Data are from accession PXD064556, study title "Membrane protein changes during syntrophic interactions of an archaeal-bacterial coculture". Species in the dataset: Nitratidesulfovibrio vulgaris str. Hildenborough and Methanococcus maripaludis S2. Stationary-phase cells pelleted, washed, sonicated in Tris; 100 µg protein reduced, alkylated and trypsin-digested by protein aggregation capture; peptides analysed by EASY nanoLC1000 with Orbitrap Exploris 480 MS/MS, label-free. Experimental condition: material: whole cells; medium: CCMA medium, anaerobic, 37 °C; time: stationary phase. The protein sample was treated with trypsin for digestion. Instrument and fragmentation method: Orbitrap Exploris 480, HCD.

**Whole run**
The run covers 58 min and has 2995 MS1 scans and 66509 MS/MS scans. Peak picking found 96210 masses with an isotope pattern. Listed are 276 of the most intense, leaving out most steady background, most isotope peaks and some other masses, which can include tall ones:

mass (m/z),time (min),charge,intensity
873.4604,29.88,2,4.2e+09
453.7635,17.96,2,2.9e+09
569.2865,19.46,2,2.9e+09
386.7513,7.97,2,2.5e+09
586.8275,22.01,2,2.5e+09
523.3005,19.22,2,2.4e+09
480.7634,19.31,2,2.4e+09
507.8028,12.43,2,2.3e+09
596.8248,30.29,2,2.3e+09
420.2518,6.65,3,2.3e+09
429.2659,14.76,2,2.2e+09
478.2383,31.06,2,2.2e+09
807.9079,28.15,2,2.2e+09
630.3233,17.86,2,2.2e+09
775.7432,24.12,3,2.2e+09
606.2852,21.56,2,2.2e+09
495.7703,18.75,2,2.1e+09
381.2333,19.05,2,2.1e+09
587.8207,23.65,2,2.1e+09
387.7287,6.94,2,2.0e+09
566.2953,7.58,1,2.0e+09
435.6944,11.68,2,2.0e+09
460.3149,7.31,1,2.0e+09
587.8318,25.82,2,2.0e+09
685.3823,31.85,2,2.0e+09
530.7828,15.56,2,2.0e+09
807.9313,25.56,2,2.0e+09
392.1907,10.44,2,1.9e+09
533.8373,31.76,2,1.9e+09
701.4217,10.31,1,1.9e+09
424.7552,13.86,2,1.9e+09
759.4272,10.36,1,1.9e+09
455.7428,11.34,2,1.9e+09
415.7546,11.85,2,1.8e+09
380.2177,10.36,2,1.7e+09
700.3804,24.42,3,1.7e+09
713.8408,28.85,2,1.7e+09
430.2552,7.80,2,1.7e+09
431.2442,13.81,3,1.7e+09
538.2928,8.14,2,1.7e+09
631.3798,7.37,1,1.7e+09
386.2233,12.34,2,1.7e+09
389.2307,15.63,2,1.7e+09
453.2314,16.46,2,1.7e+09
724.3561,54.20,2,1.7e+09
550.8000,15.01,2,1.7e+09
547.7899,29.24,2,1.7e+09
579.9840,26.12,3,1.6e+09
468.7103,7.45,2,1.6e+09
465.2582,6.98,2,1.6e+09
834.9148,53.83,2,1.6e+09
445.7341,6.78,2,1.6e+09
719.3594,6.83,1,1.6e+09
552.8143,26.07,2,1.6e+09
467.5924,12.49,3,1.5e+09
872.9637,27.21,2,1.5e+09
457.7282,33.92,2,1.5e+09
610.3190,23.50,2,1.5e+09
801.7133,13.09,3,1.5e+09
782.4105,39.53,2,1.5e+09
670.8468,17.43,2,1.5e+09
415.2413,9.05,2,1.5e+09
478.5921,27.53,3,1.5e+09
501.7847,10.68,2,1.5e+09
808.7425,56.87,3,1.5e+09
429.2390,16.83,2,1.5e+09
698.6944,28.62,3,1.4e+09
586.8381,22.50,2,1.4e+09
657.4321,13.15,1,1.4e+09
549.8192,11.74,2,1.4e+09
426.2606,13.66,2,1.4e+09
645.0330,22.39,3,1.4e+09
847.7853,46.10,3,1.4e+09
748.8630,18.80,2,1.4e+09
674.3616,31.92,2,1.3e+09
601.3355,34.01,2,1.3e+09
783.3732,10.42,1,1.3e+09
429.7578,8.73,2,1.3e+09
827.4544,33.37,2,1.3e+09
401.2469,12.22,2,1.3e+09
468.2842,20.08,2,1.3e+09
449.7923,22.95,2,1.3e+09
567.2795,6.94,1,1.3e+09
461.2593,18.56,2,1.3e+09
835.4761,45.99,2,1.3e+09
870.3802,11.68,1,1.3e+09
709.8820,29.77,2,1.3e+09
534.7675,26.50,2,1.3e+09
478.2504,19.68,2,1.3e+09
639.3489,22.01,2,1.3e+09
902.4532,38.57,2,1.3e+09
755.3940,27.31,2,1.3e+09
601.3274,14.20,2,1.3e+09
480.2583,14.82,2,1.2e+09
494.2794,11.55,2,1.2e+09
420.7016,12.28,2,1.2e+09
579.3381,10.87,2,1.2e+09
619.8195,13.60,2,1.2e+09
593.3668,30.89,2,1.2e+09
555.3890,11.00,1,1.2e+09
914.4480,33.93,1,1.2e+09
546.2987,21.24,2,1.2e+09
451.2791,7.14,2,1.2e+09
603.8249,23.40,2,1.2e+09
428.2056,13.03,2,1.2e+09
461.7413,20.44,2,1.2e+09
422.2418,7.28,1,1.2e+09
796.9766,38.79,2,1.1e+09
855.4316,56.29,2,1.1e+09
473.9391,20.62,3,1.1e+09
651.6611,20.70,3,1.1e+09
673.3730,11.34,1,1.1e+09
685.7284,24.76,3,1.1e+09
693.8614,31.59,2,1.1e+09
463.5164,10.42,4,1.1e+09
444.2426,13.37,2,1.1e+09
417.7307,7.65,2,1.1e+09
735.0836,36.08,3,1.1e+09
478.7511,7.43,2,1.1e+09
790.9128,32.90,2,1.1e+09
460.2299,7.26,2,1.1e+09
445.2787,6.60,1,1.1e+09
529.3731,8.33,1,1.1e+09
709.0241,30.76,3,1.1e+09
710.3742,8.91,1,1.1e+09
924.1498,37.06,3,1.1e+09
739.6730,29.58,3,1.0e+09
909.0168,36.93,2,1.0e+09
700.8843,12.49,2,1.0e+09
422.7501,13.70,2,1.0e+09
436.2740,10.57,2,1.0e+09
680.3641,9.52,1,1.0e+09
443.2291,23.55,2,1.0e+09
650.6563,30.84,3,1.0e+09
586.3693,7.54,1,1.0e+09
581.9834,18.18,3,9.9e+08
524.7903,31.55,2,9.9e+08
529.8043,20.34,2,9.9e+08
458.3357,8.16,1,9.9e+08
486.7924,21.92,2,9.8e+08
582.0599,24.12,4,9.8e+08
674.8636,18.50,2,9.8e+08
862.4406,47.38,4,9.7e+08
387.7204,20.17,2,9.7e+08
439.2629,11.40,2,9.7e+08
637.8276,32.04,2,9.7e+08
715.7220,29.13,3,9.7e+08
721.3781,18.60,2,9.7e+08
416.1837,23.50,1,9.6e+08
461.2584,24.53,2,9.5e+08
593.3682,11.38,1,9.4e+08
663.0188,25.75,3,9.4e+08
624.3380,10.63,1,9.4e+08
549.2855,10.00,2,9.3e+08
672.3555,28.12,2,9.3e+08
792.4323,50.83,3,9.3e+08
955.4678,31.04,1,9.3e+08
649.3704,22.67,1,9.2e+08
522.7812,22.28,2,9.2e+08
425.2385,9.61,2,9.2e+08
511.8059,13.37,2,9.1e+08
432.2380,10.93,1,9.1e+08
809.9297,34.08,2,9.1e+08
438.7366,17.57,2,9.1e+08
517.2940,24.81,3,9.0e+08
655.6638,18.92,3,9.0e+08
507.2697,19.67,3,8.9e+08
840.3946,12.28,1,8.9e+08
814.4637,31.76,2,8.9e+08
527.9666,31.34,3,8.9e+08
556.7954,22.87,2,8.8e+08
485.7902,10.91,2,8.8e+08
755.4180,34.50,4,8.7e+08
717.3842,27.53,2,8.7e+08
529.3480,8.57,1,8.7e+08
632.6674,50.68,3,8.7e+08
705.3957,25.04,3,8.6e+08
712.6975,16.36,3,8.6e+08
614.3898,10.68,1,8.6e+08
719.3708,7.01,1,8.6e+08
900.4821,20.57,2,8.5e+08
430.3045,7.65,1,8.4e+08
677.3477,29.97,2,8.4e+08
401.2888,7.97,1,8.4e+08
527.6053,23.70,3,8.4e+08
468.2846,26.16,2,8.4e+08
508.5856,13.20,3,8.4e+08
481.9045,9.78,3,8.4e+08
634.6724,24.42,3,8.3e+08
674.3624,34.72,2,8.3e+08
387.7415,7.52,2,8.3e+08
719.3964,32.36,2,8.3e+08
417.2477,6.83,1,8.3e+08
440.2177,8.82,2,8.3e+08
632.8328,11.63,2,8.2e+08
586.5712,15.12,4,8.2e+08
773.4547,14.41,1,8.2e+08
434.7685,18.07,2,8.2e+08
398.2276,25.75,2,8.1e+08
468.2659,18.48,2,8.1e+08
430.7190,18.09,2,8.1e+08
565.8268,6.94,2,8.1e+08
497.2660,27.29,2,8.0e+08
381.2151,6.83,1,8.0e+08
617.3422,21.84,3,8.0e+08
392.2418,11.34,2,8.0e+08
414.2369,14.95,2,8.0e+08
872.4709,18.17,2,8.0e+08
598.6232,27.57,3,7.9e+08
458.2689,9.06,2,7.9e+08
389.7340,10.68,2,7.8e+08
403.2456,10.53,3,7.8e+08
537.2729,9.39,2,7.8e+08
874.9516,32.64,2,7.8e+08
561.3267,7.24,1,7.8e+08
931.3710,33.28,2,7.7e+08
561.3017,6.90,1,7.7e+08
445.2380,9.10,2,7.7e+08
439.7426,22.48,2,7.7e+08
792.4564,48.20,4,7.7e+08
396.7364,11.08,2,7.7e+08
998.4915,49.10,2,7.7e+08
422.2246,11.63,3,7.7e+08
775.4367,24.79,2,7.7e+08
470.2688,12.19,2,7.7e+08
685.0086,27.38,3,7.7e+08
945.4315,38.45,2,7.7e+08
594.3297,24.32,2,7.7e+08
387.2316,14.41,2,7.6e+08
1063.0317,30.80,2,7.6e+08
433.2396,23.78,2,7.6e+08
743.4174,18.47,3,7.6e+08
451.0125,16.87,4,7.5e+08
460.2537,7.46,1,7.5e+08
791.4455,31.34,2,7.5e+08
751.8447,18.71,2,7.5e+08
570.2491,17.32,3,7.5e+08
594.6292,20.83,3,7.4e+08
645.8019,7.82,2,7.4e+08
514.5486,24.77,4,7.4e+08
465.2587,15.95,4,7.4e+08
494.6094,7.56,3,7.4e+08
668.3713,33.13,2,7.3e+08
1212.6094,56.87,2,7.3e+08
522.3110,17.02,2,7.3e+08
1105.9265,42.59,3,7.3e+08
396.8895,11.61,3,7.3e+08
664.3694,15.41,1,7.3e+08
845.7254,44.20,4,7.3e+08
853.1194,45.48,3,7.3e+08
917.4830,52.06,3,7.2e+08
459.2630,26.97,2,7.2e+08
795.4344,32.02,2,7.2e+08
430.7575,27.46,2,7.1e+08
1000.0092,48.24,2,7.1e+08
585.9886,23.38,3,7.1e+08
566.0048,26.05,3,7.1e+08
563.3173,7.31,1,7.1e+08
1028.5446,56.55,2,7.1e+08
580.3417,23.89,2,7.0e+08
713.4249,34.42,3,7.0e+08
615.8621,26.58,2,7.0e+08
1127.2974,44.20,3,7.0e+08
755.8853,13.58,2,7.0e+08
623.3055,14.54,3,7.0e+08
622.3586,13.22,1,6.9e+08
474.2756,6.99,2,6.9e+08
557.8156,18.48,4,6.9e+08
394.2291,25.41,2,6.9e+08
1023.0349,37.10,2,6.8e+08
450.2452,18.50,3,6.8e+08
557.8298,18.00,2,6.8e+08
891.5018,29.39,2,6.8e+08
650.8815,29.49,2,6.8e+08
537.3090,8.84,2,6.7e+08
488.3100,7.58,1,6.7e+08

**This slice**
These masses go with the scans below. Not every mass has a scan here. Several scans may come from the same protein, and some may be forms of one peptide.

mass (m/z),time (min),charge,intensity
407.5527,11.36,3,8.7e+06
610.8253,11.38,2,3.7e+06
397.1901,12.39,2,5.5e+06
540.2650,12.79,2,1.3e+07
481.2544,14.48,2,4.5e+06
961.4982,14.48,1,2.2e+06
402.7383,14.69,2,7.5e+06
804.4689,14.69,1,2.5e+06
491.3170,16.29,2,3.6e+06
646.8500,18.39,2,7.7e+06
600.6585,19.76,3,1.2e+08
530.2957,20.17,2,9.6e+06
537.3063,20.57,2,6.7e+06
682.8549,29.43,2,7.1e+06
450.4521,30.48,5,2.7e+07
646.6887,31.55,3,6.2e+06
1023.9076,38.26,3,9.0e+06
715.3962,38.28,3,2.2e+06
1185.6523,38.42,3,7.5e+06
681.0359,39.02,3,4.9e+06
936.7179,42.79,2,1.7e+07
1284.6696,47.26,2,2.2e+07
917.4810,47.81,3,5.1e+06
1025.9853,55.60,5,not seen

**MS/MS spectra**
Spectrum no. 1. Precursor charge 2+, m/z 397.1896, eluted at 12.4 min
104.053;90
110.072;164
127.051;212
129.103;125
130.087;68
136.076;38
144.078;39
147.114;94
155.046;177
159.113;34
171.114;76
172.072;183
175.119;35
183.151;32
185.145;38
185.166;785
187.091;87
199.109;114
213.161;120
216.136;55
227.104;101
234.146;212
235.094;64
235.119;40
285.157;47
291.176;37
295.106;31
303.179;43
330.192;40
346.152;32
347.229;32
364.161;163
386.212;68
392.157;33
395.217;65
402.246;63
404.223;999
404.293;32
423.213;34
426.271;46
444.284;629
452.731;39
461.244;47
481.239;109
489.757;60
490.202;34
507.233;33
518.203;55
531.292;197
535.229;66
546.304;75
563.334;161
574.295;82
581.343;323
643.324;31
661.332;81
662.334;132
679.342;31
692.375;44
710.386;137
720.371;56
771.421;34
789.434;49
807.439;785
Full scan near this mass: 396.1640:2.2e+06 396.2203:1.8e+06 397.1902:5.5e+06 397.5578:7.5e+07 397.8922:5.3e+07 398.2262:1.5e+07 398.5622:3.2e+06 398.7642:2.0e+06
Leading candidate: MMEVAGR (high, 90%)
From: Transcriptional regulator, putative (DVU_2633, Q728H0, Nitratidesulfovibrio vulgaris)
Assignments: Imm-M = 104.05; y1 = 175.12; a2 = 235.09; y3 = 303.18; y4 = 402.25; y5 = 531.29; y6 = 662.33
Probable co-eluting peptide: VIGNPEHPLSK, 3+, precursor 397.56. Ions: y1 = 147.11; b2 = 213.16; y2 = 234.15; y3 = 347.23; y4 = 444.28; y5 = 581.34; y6 = 710.39; y7 = 807.44

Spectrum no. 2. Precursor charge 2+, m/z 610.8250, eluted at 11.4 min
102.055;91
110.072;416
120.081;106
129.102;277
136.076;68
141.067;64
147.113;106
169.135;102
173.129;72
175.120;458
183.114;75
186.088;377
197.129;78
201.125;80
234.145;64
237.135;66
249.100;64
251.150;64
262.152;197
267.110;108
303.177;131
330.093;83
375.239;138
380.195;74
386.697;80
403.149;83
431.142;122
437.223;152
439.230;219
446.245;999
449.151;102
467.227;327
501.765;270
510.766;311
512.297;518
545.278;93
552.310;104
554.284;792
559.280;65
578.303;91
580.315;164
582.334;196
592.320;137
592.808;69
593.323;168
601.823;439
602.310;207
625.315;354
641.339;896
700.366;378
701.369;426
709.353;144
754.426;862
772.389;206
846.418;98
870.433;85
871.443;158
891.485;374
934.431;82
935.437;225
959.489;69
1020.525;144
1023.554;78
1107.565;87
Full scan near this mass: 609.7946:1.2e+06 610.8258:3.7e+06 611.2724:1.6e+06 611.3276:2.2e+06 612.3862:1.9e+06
Leading candidate: LSEHLEHLSR (very high, 99%)
From: Transcriptional regulator, putative (DVU_2633, Q728H0, Nitratidesulfovibrio vulgaris)
Assignments: Imm-E = 102.06; Imm-H = 110.07; a2 = 173.13; y1 = 175.12; b2-H2O = 183.11; b2 = 201.13; EH-H2O internal = 249.10; HL internal = 251.15; y2 = 262.15; EH internal = 267.11; y3 = 375.24; EHL internal = 380.20; a4 = 439.23; y7^2 = 446.25; b4 = 467.23; y8-H2O^2 = 501.77; y8^2 = 510.77; y4 = 512.30; y9-H2O^2 = 545.28; y9^2 = 554.28; b5 = 580.32; precursor-H2O^2 = 601.82; precursor-NH3^2 = 602.31; y5 = 641.34; b6 = 709.35; y6 = 754.43; b7 = 846.42; y7 = 891.49; b8 = 959.49; y8 = 1020.53; y9 = 1107.57

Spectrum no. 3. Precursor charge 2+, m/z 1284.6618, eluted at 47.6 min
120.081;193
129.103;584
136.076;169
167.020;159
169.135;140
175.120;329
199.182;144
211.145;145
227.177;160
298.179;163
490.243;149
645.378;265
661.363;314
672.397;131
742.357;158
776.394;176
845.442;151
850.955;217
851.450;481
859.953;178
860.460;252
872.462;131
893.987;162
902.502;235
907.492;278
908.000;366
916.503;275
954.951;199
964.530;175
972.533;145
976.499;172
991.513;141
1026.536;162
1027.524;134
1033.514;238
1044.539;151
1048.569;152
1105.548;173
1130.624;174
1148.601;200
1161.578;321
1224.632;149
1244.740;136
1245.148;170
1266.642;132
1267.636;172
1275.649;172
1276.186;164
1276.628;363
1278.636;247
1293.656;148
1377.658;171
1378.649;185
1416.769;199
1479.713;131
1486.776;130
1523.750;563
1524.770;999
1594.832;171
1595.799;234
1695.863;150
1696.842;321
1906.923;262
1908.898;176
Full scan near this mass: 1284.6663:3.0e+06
Leading candidate: LTIEGMNLTAPFMTATVDGSLSAAR via the M+1 peak (high, 90%)
From: AsmA family protein (DVU_0815, Q72DW4, Nitratidesulfovibrio vulgaris)
Assignments: Imm-F = 120.08; y1 = 175.12; y7 = 661.36; b7-NH3 = 742.36; y8 = 776.39; b8 = 872.46; y10 = 976.50; b10-H2O = 1026.54; y20^2 = 1027.52; b10 = 1044.54; y12 = 1148.60; precursor-NH3^2 = 1275.65; y15 = 1523.75; y17 = 1695.86; b18 = 1906.92

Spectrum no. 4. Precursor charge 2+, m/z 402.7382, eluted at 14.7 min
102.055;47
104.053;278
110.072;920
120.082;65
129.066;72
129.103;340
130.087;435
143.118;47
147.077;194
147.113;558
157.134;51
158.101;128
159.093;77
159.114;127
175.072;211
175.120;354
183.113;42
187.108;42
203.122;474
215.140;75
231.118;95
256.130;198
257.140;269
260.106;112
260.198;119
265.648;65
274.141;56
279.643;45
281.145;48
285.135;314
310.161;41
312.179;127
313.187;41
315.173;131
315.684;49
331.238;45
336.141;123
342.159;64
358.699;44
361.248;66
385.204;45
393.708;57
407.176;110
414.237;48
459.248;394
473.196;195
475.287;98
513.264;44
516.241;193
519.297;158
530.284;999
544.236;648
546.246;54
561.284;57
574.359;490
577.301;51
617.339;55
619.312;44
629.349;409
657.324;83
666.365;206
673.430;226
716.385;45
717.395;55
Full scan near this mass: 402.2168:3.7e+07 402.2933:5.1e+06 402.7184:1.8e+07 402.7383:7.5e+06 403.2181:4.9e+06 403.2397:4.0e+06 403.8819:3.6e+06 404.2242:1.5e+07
Leading candidate: MVVNTLK (very high, 99%)
From: AsmA family protein (DVU_0815, Q72DW4, Nitratidesulfovibrio vulgaris)
Assignments: Imm-M = 104.05; y1-H2O = 129.10; y1-NH3 = 130.09; y1 = 147.11; a2 = 203.12; b2 = 231.12; y2 = 260.20; b3-H2O = 312.18; VVN internal = 313.19; y3 = 361.25; VVNT internal = 414.24; y4 = 475.29; y5 = 574.36; y6 = 673.43
Probable co-eluting peptide: HFGMAIK, 2+, precursor 402.22. Ions: b2 = 285.14; y3 = 331.24; b3 = 342.16; b4 = 473.20; y5 = 519.30; b5 = 544.24; b6 = 657.32; y6 = 666.37

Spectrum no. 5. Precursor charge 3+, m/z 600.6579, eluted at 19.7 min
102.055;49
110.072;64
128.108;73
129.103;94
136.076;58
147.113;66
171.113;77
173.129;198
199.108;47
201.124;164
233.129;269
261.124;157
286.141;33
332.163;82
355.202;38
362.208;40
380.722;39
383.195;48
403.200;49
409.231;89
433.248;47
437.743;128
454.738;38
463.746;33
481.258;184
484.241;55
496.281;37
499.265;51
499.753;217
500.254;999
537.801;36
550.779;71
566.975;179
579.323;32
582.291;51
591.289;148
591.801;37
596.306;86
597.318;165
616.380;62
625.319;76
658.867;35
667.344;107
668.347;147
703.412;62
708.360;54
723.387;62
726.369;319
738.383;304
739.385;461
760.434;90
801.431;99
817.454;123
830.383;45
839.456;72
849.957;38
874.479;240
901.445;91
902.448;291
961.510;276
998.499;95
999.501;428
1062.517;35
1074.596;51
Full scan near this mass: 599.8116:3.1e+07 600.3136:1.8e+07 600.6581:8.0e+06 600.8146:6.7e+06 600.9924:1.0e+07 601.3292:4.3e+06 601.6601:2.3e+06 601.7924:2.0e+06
Leading candidate: unassigned
Seems to contain ions of: VTPYAAYASAGK, 2+, precursor 599.81. Ions: y1 = 147.11; b2 = 201.12; y6 = 596.31; y7 = 667.34; y8 = 738.38; y9 = 901.45; y10 = 998.50

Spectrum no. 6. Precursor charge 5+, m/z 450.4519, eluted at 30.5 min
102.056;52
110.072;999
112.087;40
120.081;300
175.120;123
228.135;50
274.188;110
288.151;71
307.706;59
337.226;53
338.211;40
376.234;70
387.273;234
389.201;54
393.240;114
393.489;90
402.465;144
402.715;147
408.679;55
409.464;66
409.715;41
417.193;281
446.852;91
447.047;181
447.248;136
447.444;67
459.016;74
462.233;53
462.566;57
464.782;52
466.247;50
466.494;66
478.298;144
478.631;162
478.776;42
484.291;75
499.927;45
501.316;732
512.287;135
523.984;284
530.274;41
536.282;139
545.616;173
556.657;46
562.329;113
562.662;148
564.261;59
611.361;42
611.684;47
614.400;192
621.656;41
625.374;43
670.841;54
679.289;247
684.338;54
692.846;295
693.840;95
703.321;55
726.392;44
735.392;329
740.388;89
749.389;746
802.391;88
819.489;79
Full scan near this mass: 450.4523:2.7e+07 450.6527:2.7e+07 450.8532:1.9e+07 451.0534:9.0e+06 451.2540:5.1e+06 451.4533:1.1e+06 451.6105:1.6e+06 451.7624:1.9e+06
Leading candidate: RMEFDHIRLEGLHINLVR (very high, 99%)
From: AsmA family protein (DVU_0815, Q72DW4, Nitratidesulfovibrio vulgaris)
Assignments: Imm-E = 102.06; Imm-H = 110.07; Imm-R-NH3 = 112.09; Imm-F = 120.08; y1 = 175.12; IN internal = 228.14; y2 = 274.19; b2 = 288.15; y5^2 = 307.71; y6^2 = 376.23; y3 = 387.27; a3 = 389.20; b6^2 = 408.68; b3 = 417.19; precursor-H2O^5 = 446.85; precursor-NH3^5 = 447.05; precursor-NH3^5 13C = 447.25; precursor-NH3^5 13C2 = 447.44; b11^3 = 462.23; b11^3 13C = 462.57; y12^3 = 478.30; y12^3 13C = 478.63; y4-NH3 = 484.29; b12^3 = 499.93; y4 = 501.32; y13^3 = 523.98; b13^3 = 545.62; y14^3 = 562.33; y14^3 13C = 562.66; b4 = 564.26; y5 = 614.40; b5 = 679.29; b11-NH3^2 = 684.34; b11^2 = 692.85; b12-H2O^2 = 740.39; b12^2 = 749.39

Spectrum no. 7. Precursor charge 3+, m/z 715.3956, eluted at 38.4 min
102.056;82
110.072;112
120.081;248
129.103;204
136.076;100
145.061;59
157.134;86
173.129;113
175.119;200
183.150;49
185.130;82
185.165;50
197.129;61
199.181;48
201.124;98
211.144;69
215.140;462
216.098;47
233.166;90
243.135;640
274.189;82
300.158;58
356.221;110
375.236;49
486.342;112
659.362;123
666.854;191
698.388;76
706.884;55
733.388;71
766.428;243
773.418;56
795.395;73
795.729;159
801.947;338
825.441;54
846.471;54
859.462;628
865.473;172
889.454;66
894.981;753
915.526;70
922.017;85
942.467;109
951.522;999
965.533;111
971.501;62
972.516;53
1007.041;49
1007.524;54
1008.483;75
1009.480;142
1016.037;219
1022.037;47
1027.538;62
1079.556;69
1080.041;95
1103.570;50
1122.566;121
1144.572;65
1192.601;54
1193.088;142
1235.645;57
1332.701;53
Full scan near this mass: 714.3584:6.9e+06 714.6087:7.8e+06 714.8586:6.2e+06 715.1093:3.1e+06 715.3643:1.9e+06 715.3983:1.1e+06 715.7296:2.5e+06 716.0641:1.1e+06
Leading candidate: LELADATLSLRDIATGESIR (very high, 99%)
From: AsmA family protein (DVU_0815, Q72DW4, Nitratidesulfovibrio vulgaris)
Assignments: Imm-E = 102.06; LA-CO internal = 157.13; LS-CO internal = 173.13; y1 = 175.12; LA internal = 185.13; LS internal = 201.12; a2 = 215.14; b2 = 243.14; LAD internal = 300.16; b3 = 356.22; y3 = 375.24; y12^2 = 659.36; y7 = 733.39; y14^2 = 766.43; y15^2 = 801.95; y8 = 846.47; y16^2 = 859.46; y17^2 = 894.98; y18^2 = 951.52; y19-H2O^2 = 1007.04; y19-NH3^2 = 1007.52; y19^2 = 1016.04

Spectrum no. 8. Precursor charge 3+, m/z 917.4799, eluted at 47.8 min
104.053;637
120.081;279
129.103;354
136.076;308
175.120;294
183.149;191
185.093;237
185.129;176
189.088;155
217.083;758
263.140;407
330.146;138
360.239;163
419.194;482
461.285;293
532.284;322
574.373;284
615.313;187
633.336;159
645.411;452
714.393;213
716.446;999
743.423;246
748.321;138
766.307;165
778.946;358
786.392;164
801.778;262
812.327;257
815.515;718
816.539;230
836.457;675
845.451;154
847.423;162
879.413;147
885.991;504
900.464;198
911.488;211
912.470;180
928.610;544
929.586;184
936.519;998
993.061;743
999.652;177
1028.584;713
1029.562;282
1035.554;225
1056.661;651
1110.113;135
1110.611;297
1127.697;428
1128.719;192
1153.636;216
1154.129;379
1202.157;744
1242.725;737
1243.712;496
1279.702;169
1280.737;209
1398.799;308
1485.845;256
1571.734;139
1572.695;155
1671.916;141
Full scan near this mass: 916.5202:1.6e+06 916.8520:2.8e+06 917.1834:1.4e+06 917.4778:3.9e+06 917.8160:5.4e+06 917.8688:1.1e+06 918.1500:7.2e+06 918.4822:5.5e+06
Leading candidate: TDMPSYALTVDASGVDAGALVAALTGKR (very high, 99%)
From: AsmA family protein (DVU_0815, Q72DW4, Nitratidesulfovibrio vulgaris)
Assignments: Imm-M = 104.05; Imm-Y = 136.08; y1 = 175.12; PS internal = 185.09; AL internal = 185.13; a2 = 189.09; b2 = 217.08; y3 = 360.24; PSYA internal = 419.19; y4 = 461.29; PSYAL internal = 532.28; y5 = 574.37; y6 = 645.41; y7 = 716.45; y16^2 = 743.42; b7 = 766.31; y17^2 = 778.95; y25^3 = 801.78; y8 = 815.52; y18^2 = 836.46; y26^3 = 845.45; y19^2 = 885.99; precursor-H2O^3 = 911.49; y9 = 928.61; y20^2 = 936.52; y21^2 = 993.06; y22^2 = 1028.58; y11 = 1056.66; y23^2 = 1110.11; y23^2 13C = 1110.61; y12 = 1127.70; y24^2 = 1153.64; y24^2 13C = 1154.13; y25^2 = 1202.16; y13 = 1242.73; y15 = 1398.80; y16 = 1485.85; y18 = 1671.92

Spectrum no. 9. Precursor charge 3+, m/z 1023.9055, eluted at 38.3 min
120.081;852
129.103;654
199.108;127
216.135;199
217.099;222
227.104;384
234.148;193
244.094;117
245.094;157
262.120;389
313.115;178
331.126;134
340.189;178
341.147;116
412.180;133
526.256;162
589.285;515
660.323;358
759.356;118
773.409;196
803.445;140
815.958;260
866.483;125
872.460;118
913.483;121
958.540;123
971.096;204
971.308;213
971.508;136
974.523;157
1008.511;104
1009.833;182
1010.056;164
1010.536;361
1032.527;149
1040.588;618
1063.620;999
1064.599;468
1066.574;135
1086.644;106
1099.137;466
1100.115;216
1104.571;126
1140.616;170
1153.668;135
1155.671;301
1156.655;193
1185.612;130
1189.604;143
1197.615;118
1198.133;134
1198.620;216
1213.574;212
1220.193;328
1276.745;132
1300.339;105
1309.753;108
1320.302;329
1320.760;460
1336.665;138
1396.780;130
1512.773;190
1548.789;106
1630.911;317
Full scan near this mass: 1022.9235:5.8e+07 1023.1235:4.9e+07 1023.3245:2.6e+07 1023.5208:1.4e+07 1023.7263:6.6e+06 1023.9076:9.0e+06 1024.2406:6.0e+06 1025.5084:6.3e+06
Leading candidate: ADGSVSLELAPLAITPHSGVIPAAVGQTQLR via the M+1 peak (high, 90%)
From: AsmA family protein (DVU_0815, Q72DW4, Nitratidesulfovibrio vulgaris)
Assignments: b3 = 244.09; b4-H2O = 313.12; b4 = 331.13; b5-H2O = 412.18; b8 = 759.36; y16^2 = 815.96; y17^2 = 866.48; y19^2 = 958.54; y10 = 1040.59; y21^2 = 1063.62; y22^2 = 1099.14; y11 = 1153.67; y23^2 = 1155.67; y24^2 = 1220.19; y25^2 = 1276.75; y13 = 1309.75; y14 = 1396.78; y16 = 1630.91

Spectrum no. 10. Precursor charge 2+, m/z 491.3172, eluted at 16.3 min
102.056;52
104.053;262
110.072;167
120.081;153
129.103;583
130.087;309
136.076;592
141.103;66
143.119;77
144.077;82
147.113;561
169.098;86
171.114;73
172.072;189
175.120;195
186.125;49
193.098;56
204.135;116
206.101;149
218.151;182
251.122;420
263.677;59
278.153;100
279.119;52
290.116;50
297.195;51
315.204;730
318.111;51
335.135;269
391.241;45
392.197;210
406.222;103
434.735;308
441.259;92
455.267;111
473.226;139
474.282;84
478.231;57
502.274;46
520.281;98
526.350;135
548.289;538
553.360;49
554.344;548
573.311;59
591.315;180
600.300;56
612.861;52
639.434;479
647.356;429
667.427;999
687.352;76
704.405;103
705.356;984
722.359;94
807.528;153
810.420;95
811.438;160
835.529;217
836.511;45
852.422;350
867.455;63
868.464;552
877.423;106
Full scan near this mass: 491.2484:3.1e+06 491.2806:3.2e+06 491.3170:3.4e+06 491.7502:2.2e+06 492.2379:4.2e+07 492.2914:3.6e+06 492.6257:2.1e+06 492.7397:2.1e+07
Leading candidate: GRLNIIPAK (very high, 98%)
From: AsmA family protein (DVU_0815, Q72DW4, Nitratidesulfovibrio vulgaris)
Assignments: y1-H2O = 129.10; y1-NH3 = 130.09; y1 = 147.11; y2 = 218.15; y3-H2O = 297.20; y3 = 315.20; b4 = 441.26; a5 = 526.35; b5 = 554.34; a6 = 639.43; b6 = 667.43
Probable co-eluting peptide: NGYVGVGMGK, 2+, precursor 491.25. Ions: b2 = 172.07; y2 = 204.14; b3 = 335.14; y4 = 392.20; y6 = 548.29; y7 = 647.36; y8 = 810.42

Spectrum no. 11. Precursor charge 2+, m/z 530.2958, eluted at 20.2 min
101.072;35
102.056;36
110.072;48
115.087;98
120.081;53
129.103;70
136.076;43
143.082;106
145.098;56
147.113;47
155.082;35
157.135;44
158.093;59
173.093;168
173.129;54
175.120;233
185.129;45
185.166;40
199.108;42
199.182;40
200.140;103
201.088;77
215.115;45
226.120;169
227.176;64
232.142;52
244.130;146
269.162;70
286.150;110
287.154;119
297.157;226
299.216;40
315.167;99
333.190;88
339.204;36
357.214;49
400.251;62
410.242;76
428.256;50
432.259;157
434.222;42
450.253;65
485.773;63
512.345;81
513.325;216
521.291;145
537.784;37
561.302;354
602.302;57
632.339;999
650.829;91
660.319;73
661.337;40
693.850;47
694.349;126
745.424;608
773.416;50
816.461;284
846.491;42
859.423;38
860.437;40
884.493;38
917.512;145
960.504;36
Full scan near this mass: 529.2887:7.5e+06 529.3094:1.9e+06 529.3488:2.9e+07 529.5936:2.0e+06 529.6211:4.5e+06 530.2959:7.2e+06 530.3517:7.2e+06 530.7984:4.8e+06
Leading candidate: AATALAEVTGR (very high, 99%)
From: AsmA family protein (DVU_0815, Q72DW4, Nitratidesulfovibrio vulgaris)
Assignments: Imm-E = 102.06; a2 = 115.09; b2 = 143.08; AT-CO internal = 145.10; AT-H2O internal = 155.08; AL-CO internal = 157.14; y1-NH3 = 158.09; AT internal = 173.09; y1 = 175.12; AL internal = 185.13; AE internal = 201.09; y2-NH3 = 215.12; b3-H2O = 226.12; y2 = 232.14; b3 = 244.13; b4-H2O = 297.16; b4 = 315.17; y3 = 333.19; ATAL internal = 357.21; b5-H2O = 410.24; b5 = 428.26; y4 = 432.26; y9-H2O^2 = 450.25; y10-H2O^2 = 485.77; precursor-H2O^2 = 521.29; y5 = 561.30; y6 = 632.34; y7 = 745.42; y8 = 816.46; y9 = 917.51

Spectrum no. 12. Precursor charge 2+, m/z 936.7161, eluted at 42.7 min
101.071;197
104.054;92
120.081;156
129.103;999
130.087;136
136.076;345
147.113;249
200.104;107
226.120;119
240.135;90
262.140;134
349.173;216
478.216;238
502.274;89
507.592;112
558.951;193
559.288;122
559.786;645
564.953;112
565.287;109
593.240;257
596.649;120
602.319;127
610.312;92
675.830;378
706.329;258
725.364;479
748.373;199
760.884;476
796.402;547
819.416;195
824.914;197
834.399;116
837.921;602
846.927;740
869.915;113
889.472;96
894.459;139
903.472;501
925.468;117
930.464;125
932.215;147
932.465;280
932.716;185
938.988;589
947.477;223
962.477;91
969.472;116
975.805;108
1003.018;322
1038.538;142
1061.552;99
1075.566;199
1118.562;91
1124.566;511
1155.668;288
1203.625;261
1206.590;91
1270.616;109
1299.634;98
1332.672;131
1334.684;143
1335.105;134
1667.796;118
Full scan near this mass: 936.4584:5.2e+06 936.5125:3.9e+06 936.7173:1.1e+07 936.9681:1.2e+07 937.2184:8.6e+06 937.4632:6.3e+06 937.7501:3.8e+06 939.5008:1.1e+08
Leading candidate: unknown
Seems to contain ions of: RAFRETLEDTMVAATLAQAGDYEGAKQILDESDK, 4+, precursor 936.47. Ions: y1 = 147.11; y2 = 262.14; y3 = 349.17; y4 = 478.22; y5 = 593.24; y6 = 706.33; y9 = 1075.57; b9 = 1118.56; y11 = 1203.63; y12 = 1332.67

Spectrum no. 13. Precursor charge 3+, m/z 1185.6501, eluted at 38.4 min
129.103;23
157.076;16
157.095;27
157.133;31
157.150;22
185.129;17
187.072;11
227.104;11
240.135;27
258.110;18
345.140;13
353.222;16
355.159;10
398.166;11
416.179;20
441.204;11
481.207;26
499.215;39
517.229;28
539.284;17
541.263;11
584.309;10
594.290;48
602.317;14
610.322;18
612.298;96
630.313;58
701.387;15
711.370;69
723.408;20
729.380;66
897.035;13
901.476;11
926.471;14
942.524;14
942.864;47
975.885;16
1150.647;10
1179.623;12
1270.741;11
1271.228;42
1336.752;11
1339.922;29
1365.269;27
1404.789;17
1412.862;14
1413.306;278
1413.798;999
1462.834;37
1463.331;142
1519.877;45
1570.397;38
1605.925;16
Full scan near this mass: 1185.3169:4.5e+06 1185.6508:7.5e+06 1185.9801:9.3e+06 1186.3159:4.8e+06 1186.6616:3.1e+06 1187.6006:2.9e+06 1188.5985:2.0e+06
Leading candidate: no reliable match

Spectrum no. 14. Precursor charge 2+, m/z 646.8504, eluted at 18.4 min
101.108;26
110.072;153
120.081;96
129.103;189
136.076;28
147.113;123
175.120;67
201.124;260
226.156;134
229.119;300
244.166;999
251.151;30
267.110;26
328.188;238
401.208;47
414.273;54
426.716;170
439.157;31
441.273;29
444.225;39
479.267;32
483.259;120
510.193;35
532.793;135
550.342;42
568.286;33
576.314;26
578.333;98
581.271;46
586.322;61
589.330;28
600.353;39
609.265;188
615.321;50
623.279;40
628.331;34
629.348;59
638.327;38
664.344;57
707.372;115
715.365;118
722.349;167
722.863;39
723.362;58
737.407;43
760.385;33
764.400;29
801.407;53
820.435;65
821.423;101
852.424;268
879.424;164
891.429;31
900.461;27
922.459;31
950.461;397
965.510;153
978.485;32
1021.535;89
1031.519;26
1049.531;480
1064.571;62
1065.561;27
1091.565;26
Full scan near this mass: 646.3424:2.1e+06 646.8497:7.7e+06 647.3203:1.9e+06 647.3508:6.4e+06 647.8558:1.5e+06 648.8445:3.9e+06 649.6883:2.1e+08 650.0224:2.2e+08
Leading candidate: DIVLHEGDAVPK (very high, 99%)
From: AsmA family protein (DVU_0815, Q72DW4, Nitratidesulfovibrio vulgaris)
Assignments: Imm-K = 101.11; Imm-H = 110.07; y1-H2O = 129.10; y1 = 147.11; a2 = 201.12; y2-H2O = 226.16; b2 = 229.12; y2 = 244.17; LH internal = 251.15; HE internal = 267.11; b3 = 328.19; y4 = 414.27; y8^2 = 426.72; HEGD internal = 439.16; b4 = 441.27; VLHE internal = 479.27; y9^2 = 483.26; y10^2 = 532.79; b5 = 578.33; y6 = 586.32; y11^2 = 589.33; b6 = 707.37; y7 = 715.37; b7 = 764.40; y8 = 852.42; b8 = 879.42; b9 = 950.46; y9 = 965.51; a10 = 1021.54; b10-H2O = 1031.52; b10 = 1049.53; y10 = 1064.57

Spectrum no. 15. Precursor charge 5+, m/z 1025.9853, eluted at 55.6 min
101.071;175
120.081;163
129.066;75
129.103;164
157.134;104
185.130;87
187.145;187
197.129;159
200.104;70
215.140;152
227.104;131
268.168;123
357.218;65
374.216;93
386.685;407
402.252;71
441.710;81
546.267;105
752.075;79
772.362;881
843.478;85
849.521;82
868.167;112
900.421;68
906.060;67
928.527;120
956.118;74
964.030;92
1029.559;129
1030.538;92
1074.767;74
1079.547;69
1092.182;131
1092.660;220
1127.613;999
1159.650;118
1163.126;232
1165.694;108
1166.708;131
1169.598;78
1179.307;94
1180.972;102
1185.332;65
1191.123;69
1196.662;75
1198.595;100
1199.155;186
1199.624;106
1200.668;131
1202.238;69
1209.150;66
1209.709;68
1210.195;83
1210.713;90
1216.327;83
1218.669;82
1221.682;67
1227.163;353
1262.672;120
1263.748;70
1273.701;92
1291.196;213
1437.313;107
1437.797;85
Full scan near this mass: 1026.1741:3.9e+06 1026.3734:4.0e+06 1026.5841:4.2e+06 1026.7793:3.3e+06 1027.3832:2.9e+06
Leading candidate: no peptide assigned

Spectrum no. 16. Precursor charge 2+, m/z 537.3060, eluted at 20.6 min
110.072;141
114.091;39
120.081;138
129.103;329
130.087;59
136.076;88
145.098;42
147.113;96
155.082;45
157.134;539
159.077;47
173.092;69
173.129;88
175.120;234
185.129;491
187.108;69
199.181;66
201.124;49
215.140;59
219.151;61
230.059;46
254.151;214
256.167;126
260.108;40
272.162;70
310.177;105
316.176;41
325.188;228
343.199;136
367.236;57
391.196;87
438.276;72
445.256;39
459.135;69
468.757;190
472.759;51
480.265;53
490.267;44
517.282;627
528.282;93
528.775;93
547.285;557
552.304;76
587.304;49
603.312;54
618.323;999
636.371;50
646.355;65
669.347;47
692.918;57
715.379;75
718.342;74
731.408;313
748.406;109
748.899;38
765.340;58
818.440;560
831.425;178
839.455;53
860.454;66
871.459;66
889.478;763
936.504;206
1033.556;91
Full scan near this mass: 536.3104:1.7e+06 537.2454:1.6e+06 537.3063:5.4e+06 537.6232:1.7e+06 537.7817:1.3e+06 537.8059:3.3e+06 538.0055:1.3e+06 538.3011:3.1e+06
Leading candidate: ALASIAGVSER (very high, 99%)
From: Transcriptional regulator, putative (DVU_2633, Q728H0, Nitratidesulfovibrio vulgaris)
Assignments: a2 = 157.13; AS internal = 159.08; SI-CO internal = 173.13; y1 = 175.12; b2 = 185.13; VS internal = 187.11; SI internal = 201.12; LAS-H2O internal = 254.15; b3 = 256.17; LAS internal = 272.16; b4-H2O = 325.19; b4 = 343.20; y3 = 391.20; b5-H2O = 438.28; y4 = 490.27; y5 = 547.29; y6 = 618.32; y7 = 731.41; y8 = 818.44; y9-H2O = 871.46; y9 = 889.48

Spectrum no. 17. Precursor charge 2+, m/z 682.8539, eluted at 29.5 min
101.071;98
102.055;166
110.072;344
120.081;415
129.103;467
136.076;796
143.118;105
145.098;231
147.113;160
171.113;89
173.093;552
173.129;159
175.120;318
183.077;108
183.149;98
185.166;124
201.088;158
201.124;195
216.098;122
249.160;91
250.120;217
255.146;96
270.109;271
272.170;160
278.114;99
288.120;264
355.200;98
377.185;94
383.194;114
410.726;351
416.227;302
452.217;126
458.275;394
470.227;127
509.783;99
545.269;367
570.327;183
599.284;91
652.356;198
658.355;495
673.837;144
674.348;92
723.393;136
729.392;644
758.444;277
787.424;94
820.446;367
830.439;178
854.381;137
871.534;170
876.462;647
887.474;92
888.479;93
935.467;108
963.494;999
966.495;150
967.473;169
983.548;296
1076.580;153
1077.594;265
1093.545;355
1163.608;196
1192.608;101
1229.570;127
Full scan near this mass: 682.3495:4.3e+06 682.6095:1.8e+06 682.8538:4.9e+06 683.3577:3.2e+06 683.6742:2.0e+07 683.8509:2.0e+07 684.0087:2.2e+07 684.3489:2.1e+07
Leading candidate: EASLSFALEGSPR via the M+1 peak (very high, 99%)
From: AsmA family protein (DVU_0815, Q72DW4, Nitratidesulfovibrio vulgaris)
Assignments: a1 = 102.06; Imm-F = 120.08; a2 = 173.09; SL-CO internal = 173.13; y1 = 175.12; b2-H2O = 183.08; b2 = 201.09; SL internal = 201.12; y2-NH3 = 255.15; b3-H2O = 270.11; y2 = 272.17; b3 = 288.12; b4-H2O = 383.19; y4 = 416.23; b5-H2O = 470.23; y5 = 545.27; y6 = 658.36; precursor-NH3^2 = 673.84; y7 = 729.39; y8 = 876.46; y9 = 963.49; y10 = 1076.58; y11 = 1163.61

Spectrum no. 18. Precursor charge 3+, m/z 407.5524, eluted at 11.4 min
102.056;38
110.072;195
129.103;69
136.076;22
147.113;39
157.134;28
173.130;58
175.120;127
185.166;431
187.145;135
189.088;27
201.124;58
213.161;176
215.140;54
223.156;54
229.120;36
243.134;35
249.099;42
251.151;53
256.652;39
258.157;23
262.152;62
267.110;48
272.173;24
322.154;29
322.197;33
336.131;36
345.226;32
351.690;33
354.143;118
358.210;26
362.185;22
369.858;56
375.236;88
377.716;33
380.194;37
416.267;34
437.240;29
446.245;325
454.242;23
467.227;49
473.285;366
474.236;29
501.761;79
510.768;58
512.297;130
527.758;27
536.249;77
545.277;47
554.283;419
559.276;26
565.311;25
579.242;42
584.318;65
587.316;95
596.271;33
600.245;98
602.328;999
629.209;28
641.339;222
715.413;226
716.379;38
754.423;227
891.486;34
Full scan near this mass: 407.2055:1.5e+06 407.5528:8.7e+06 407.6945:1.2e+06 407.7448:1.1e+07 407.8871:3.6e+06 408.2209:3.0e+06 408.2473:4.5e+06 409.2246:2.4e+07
The same neutral mass as scan 2, in a different charge state and at about the same time. The peaks in common include scan 2's y3, y4, y5, y6, y7, y7^2, y8^2 and y9^2.
Leading candidate: LSEHLEHLSR (very high, 99%)
From: Transcriptional regulator, putative (DVU_2633, Q728H0, Nitratidesulfovibrio vulgaris)
Assignments: Imm-E = 102.06; Imm-H = 110.07; a2 = 173.13; y1 = 175.12; b2 = 201.12; y4^2 = 256.65; y2 = 262.15; SEH-H2O internal = 336.13; SEH internal = 354.14; y3-NH3 = 358.21; EHL-H2O internal = 362.19; y9^3 = 369.86; y3 = 375.24; y6^2 = 377.72; EHL internal = 380.19; y7-H2O^2 = 437.24; y7^2 = 446.25; b4 = 467.23; y8-H2O^2 = 501.76; y8^2 = 510.77; y4 = 512.30; y9-H2O^2 = 545.28; y9^2 = 554.28; y5 = 641.34; y6 = 754.42; y7 = 891.49
Probable co-eluting peptide: VLEGAAVR, 2+, precursor 407.75. Ions: b2 = 213.16; y3 = 345.23; y5 = 473.29; y6 = 602.33; y7 = 715.41

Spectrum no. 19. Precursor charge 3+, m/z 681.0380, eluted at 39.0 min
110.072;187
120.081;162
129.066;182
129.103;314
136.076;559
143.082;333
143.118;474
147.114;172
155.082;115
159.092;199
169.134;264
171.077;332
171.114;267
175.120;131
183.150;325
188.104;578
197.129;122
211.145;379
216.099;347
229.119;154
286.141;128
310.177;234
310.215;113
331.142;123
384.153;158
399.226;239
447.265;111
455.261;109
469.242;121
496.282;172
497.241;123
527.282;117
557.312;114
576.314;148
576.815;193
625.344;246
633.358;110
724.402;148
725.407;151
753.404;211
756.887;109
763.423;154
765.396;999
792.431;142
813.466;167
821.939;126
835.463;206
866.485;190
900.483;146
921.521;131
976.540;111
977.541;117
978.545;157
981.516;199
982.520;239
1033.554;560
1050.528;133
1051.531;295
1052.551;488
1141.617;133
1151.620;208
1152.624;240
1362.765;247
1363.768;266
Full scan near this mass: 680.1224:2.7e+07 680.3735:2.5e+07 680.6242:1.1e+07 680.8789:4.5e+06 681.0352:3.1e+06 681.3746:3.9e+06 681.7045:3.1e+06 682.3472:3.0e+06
Leading candidate: GIIDLPGDNIGYMATLHLK (high, 90%)
From: AsmA family protein (DVU_0815, Q72DW4, Nitratidesulfovibrio vulgaris)
Assignments: Imm-H = 110.07; y1-H2O = 129.10; Imm-Y = 136.08; a2 = 143.12; y1 = 147.11; b2 = 171.11; PGDN internal = 384.15; b4 = 399.23; PGDNI internal = 497.24; y14-NH3^2 = 756.89; y14^2 = 765.40; y7 = 813.47; y15^2 = 821.94; y8 = 976.54; y8 13C = 977.54; y9 = 1033.55
Probable co-eluting peptide: NTPVDKGGIGPVGYPLVADIQHELAR, 4+, precursor 679.87. Ions: y1 = 175.12; b2 = 216.10; y5 = 625.34; y6 = 753.40; y7 = 866.49; y8 = 981.52; y9 = 1052.55; y10 = 1151.62

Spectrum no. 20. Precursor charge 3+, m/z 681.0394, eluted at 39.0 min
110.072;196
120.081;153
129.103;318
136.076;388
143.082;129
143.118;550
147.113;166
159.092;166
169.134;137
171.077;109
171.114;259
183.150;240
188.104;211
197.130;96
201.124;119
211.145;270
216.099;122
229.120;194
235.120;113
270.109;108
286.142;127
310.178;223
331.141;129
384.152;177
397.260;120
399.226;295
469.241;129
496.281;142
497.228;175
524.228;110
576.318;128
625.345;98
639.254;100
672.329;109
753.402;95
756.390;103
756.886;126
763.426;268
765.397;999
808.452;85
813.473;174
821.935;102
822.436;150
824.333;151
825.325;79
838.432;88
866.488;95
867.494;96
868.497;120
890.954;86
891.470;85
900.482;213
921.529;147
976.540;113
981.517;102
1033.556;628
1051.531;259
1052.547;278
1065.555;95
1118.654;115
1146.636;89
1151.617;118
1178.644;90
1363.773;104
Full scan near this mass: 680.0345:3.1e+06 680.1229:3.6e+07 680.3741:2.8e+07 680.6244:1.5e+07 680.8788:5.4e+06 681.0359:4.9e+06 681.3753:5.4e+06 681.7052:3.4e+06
Same precursor as scan 19 and at about the same time. Shared peaks include that scan's b2, b4, y1, y7, y8, y9, y14^2 and y15^2.
Leading candidate: GIIDLPGDNIGYMATLHLK (very high, 98%)
From: AsmA family protein (DVU_0815, Q72DW4, Nitratidesulfovibrio vulgaris)
Assignments: Imm-H = 110.07; y1-H2O = 129.10; Imm-Y = 136.08; a2 = 143.12; y1 = 147.11; b2 = 171.11; PGD internal = 270.11; PGDN internal = 384.15; y3 = 397.26; b4 = 399.23; y14-H2O^2 = 756.39; y14-NH3^2 = 756.89; y14^2 = 765.40; y7 = 813.47; y15^2 = 821.94; y15^2 13C = 822.44; b17^2 = 891.47; y8 = 976.54; y9 = 1033.56; b11 = 1065.56; y10 = 1146.64
Probable co-eluting peptide: NTPVDKGGIGPVGYPLVADIQHELAR, 4+, precursor 679.87. Ions: b2 = 216.10; y5 = 625.35; y6 = 753.40; y7 = 866.49; y8 = 981.52; y9 = 1052.55; y10 = 1151.62

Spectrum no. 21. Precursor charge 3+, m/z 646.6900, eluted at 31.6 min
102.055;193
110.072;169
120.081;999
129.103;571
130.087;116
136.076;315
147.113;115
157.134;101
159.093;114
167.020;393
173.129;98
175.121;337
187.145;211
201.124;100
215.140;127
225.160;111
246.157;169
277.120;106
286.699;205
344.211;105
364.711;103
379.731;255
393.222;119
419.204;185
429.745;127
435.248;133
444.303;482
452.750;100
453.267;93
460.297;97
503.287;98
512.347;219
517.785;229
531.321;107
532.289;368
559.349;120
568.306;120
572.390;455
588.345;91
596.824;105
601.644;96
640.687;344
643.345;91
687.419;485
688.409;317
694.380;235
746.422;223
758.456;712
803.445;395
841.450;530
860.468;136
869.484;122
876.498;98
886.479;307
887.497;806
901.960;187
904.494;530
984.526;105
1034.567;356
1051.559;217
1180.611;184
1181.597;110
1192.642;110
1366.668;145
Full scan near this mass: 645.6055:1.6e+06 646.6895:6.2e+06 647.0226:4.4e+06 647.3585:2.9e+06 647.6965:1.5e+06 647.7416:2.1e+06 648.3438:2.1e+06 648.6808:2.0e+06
Leading candidate: RFDLLTGTFEADKGVIR (very high, 99%)
From: AsmA family protein (DVU_0815, Q72DW4, Nitratidesulfovibrio vulgaris)
Assignments: Imm-E = 102.06; Imm-F = 120.08; y1 = 175.12; LT-CO internal = 187.15; LT internal = 215.14; FE internal = 277.12; y5^2 = 286.70; y6^2 = 344.21; b6-H2O^2 = 364.71; y7^2 = 379.73; b7-H2O^2 = 393.22; b3 = 419.20; y8-H2O^2 = 435.25; b8^2 = 452.75; y9^2 = 517.79; b4 = 532.29; y10^2 = 568.31; y5 = 572.39; y11^2 = 596.82; precursor-H2O^3 = 640.69; y6 = 687.42; b6 = 746.42; y7 = 758.46; b7 = 803.45; y8-H2O = 869.48; a8 = 876.50; b8-H2O = 886.48; y8 = 887.50; b8 = 904.49; y9 = 1034.57; b9 = 1051.56; b10 = 1180.61; y11 = 1192.64; b12 = 1366.67

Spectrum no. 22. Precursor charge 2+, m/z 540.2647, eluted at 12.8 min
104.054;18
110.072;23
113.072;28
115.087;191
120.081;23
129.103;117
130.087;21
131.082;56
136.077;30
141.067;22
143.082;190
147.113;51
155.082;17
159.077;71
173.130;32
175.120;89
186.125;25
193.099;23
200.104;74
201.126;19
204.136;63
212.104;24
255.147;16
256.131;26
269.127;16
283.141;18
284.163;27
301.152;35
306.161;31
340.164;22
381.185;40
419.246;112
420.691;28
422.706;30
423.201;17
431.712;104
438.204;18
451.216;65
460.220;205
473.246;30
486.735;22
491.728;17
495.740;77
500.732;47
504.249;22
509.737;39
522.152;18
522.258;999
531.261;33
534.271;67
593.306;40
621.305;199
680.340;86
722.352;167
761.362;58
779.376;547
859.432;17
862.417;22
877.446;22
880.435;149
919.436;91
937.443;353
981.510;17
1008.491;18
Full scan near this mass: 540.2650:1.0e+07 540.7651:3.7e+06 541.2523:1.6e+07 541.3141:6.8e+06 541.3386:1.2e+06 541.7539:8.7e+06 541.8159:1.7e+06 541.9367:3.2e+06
Leading candidate: AAGTGTSDIMR (very high, 99%)
From: AsmA family protein (DVU_0815, Q72DW4, Nitratidesulfovibrio vulgaris)
Assignments: Imm-M = 104.05; a2 = 115.09; GT-CO internal = 131.08; GT-H2O internal = 141.07; b2 = 143.08; GT internal = 159.08; y1 = 175.12; b3 = 200.10; b4-H2O = 283.14; b4 = 301.15; y2 = 306.16; b5-H2O = 340.16; y7-H2O^2 = 381.19; y3 = 419.25; y8-H2O^2 = 431.71; y9-H2O^2 = 460.22; y10-H2O^2 = 495.74; precursor-H2O^2 = 531.26; y4 = 534.27; y5 = 621.31; y6 = 722.35; y7-H2O = 761.36; y7 = 779.38; y8-H2O = 862.42; y9-H2O = 919.44; y9 = 937.44; y10 = 1008.49

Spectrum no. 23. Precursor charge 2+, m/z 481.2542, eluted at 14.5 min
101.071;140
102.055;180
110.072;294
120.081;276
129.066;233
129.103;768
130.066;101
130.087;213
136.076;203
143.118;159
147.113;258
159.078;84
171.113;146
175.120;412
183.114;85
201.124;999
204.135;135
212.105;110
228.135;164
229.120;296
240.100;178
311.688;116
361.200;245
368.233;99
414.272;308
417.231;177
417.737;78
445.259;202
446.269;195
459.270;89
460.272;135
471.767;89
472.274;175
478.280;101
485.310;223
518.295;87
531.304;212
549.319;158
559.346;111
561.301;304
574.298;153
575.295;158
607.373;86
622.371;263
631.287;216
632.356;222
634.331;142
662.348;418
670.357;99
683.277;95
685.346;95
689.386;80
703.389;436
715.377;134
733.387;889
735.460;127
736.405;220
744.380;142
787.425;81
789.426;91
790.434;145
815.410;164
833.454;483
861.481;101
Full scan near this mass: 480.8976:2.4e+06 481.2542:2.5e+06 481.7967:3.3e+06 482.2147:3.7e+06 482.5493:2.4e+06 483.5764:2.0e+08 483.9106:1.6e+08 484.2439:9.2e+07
Leading candidate: DIATGESIR (very high, 98%)
From: AsmA family protein (DVU_0815, Q72DW4, Nitratidesulfovibrio vulgaris)
Assignments: Imm-E = 102.06; y1 = 175.12; a2 = 201.12; b2 = 229.12; y5 = 561.30; y6 = 662.35; y7-H2O = 715.38; y7 = 733.39
Probable co-eluting peptide: AGVLHAPLGK, 2+, precursor 481.80. Ions: b2 = 129.07; y1 = 147.11; y2 = 204.14; b3 = 228.14; y4 = 414.27; b5 = 478.28; y5 = 485.31; b6 = 549.32; y6 = 622.37

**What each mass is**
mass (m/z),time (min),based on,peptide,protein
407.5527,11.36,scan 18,LSEHLEHLSR,"Transcriptional regulator, putative (Q728H0)"
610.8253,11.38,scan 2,LSEHLEHLSR,"Transcriptional regulator, putative (Q728H0)"
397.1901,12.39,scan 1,MMEVAGR,"Transcriptional regulator, putative (Q728H0)"
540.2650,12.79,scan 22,AAGTGTSDIMR,AsmA family protein (Q72DW4)
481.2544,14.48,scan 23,DIATGESIR,AsmA family protein (Q72DW4)
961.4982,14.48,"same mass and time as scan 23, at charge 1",DIATGESIR,AsmA family protein (Q72DW4)
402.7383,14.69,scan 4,MVVNTLK,AsmA family protein (Q72DW4)
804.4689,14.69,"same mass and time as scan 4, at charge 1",MVVNTLK,AsmA family protein (Q72DW4)
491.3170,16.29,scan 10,GRLNIIPAK,AsmA family protein (Q72DW4)
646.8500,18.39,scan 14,DIVLHEGDAVPK,AsmA family protein (Q72DW4)
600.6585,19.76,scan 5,unknown,-
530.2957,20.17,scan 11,AATALAEVTGR,AsmA family protein (Q72DW4)
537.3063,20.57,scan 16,ALASIAGVSER,"Transcriptional regulator, putative (Q728H0)"
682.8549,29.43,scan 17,EASLSFALEGSPR via the M+1 peak,AsmA family protein (Q72DW4)
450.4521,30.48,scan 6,RMEFDHIRLEGLHINLVR,AsmA family protein (Q72DW4)
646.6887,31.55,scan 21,RFDLLTGTFEADKGVIR,AsmA family protein (Q72DW4)
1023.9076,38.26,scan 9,ADGSVSLELAPLAITPHSGVIPAAVGQTQLR via the M+1 peak,AsmA family protein (Q72DW4)
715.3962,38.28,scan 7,LELADATLSLRDIATGESIR,AsmA family protein (Q72DW4)
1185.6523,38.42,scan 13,unknown,-
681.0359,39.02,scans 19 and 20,GIIDLPGDNIGYMATLHLK,AsmA family protein (Q72DW4)
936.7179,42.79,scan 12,unknown,-
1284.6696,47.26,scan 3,LTIEGMNLTAPFMTATVDGSLSAAR via the M+1 peak,AsmA family protein (Q72DW4)
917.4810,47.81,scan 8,TDMPSYALTVDASGVDAGALVAALTGKR,AsmA family protein (Q72DW4)
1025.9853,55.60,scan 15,unknown,-

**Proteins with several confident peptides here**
- Scans 1, 2, 16 and 18: 3 peptides of Transcriptional regulator, putative (DVU_2633, Q728H0, Nitratidesulfovibrio vulgaris). These scans cover residues 43-53, 73-82 and 166-172 of its 257 residues.
- Scans 3, 4, 6, 7, 8, 9, 10, 11, 14, 17, 19, 20, 21, 22 and 23: 14 peptides of AsmA family protein (DVU_0815, Q72DW4, Nitratidesulfovibrio vulgaris). These scans cover residues 39-49, 105-122, 168-187, 232-271, 278-315, 503-530, 544-554, 566-577, 590-606, 623-641 and 666-672 of its 701 residues.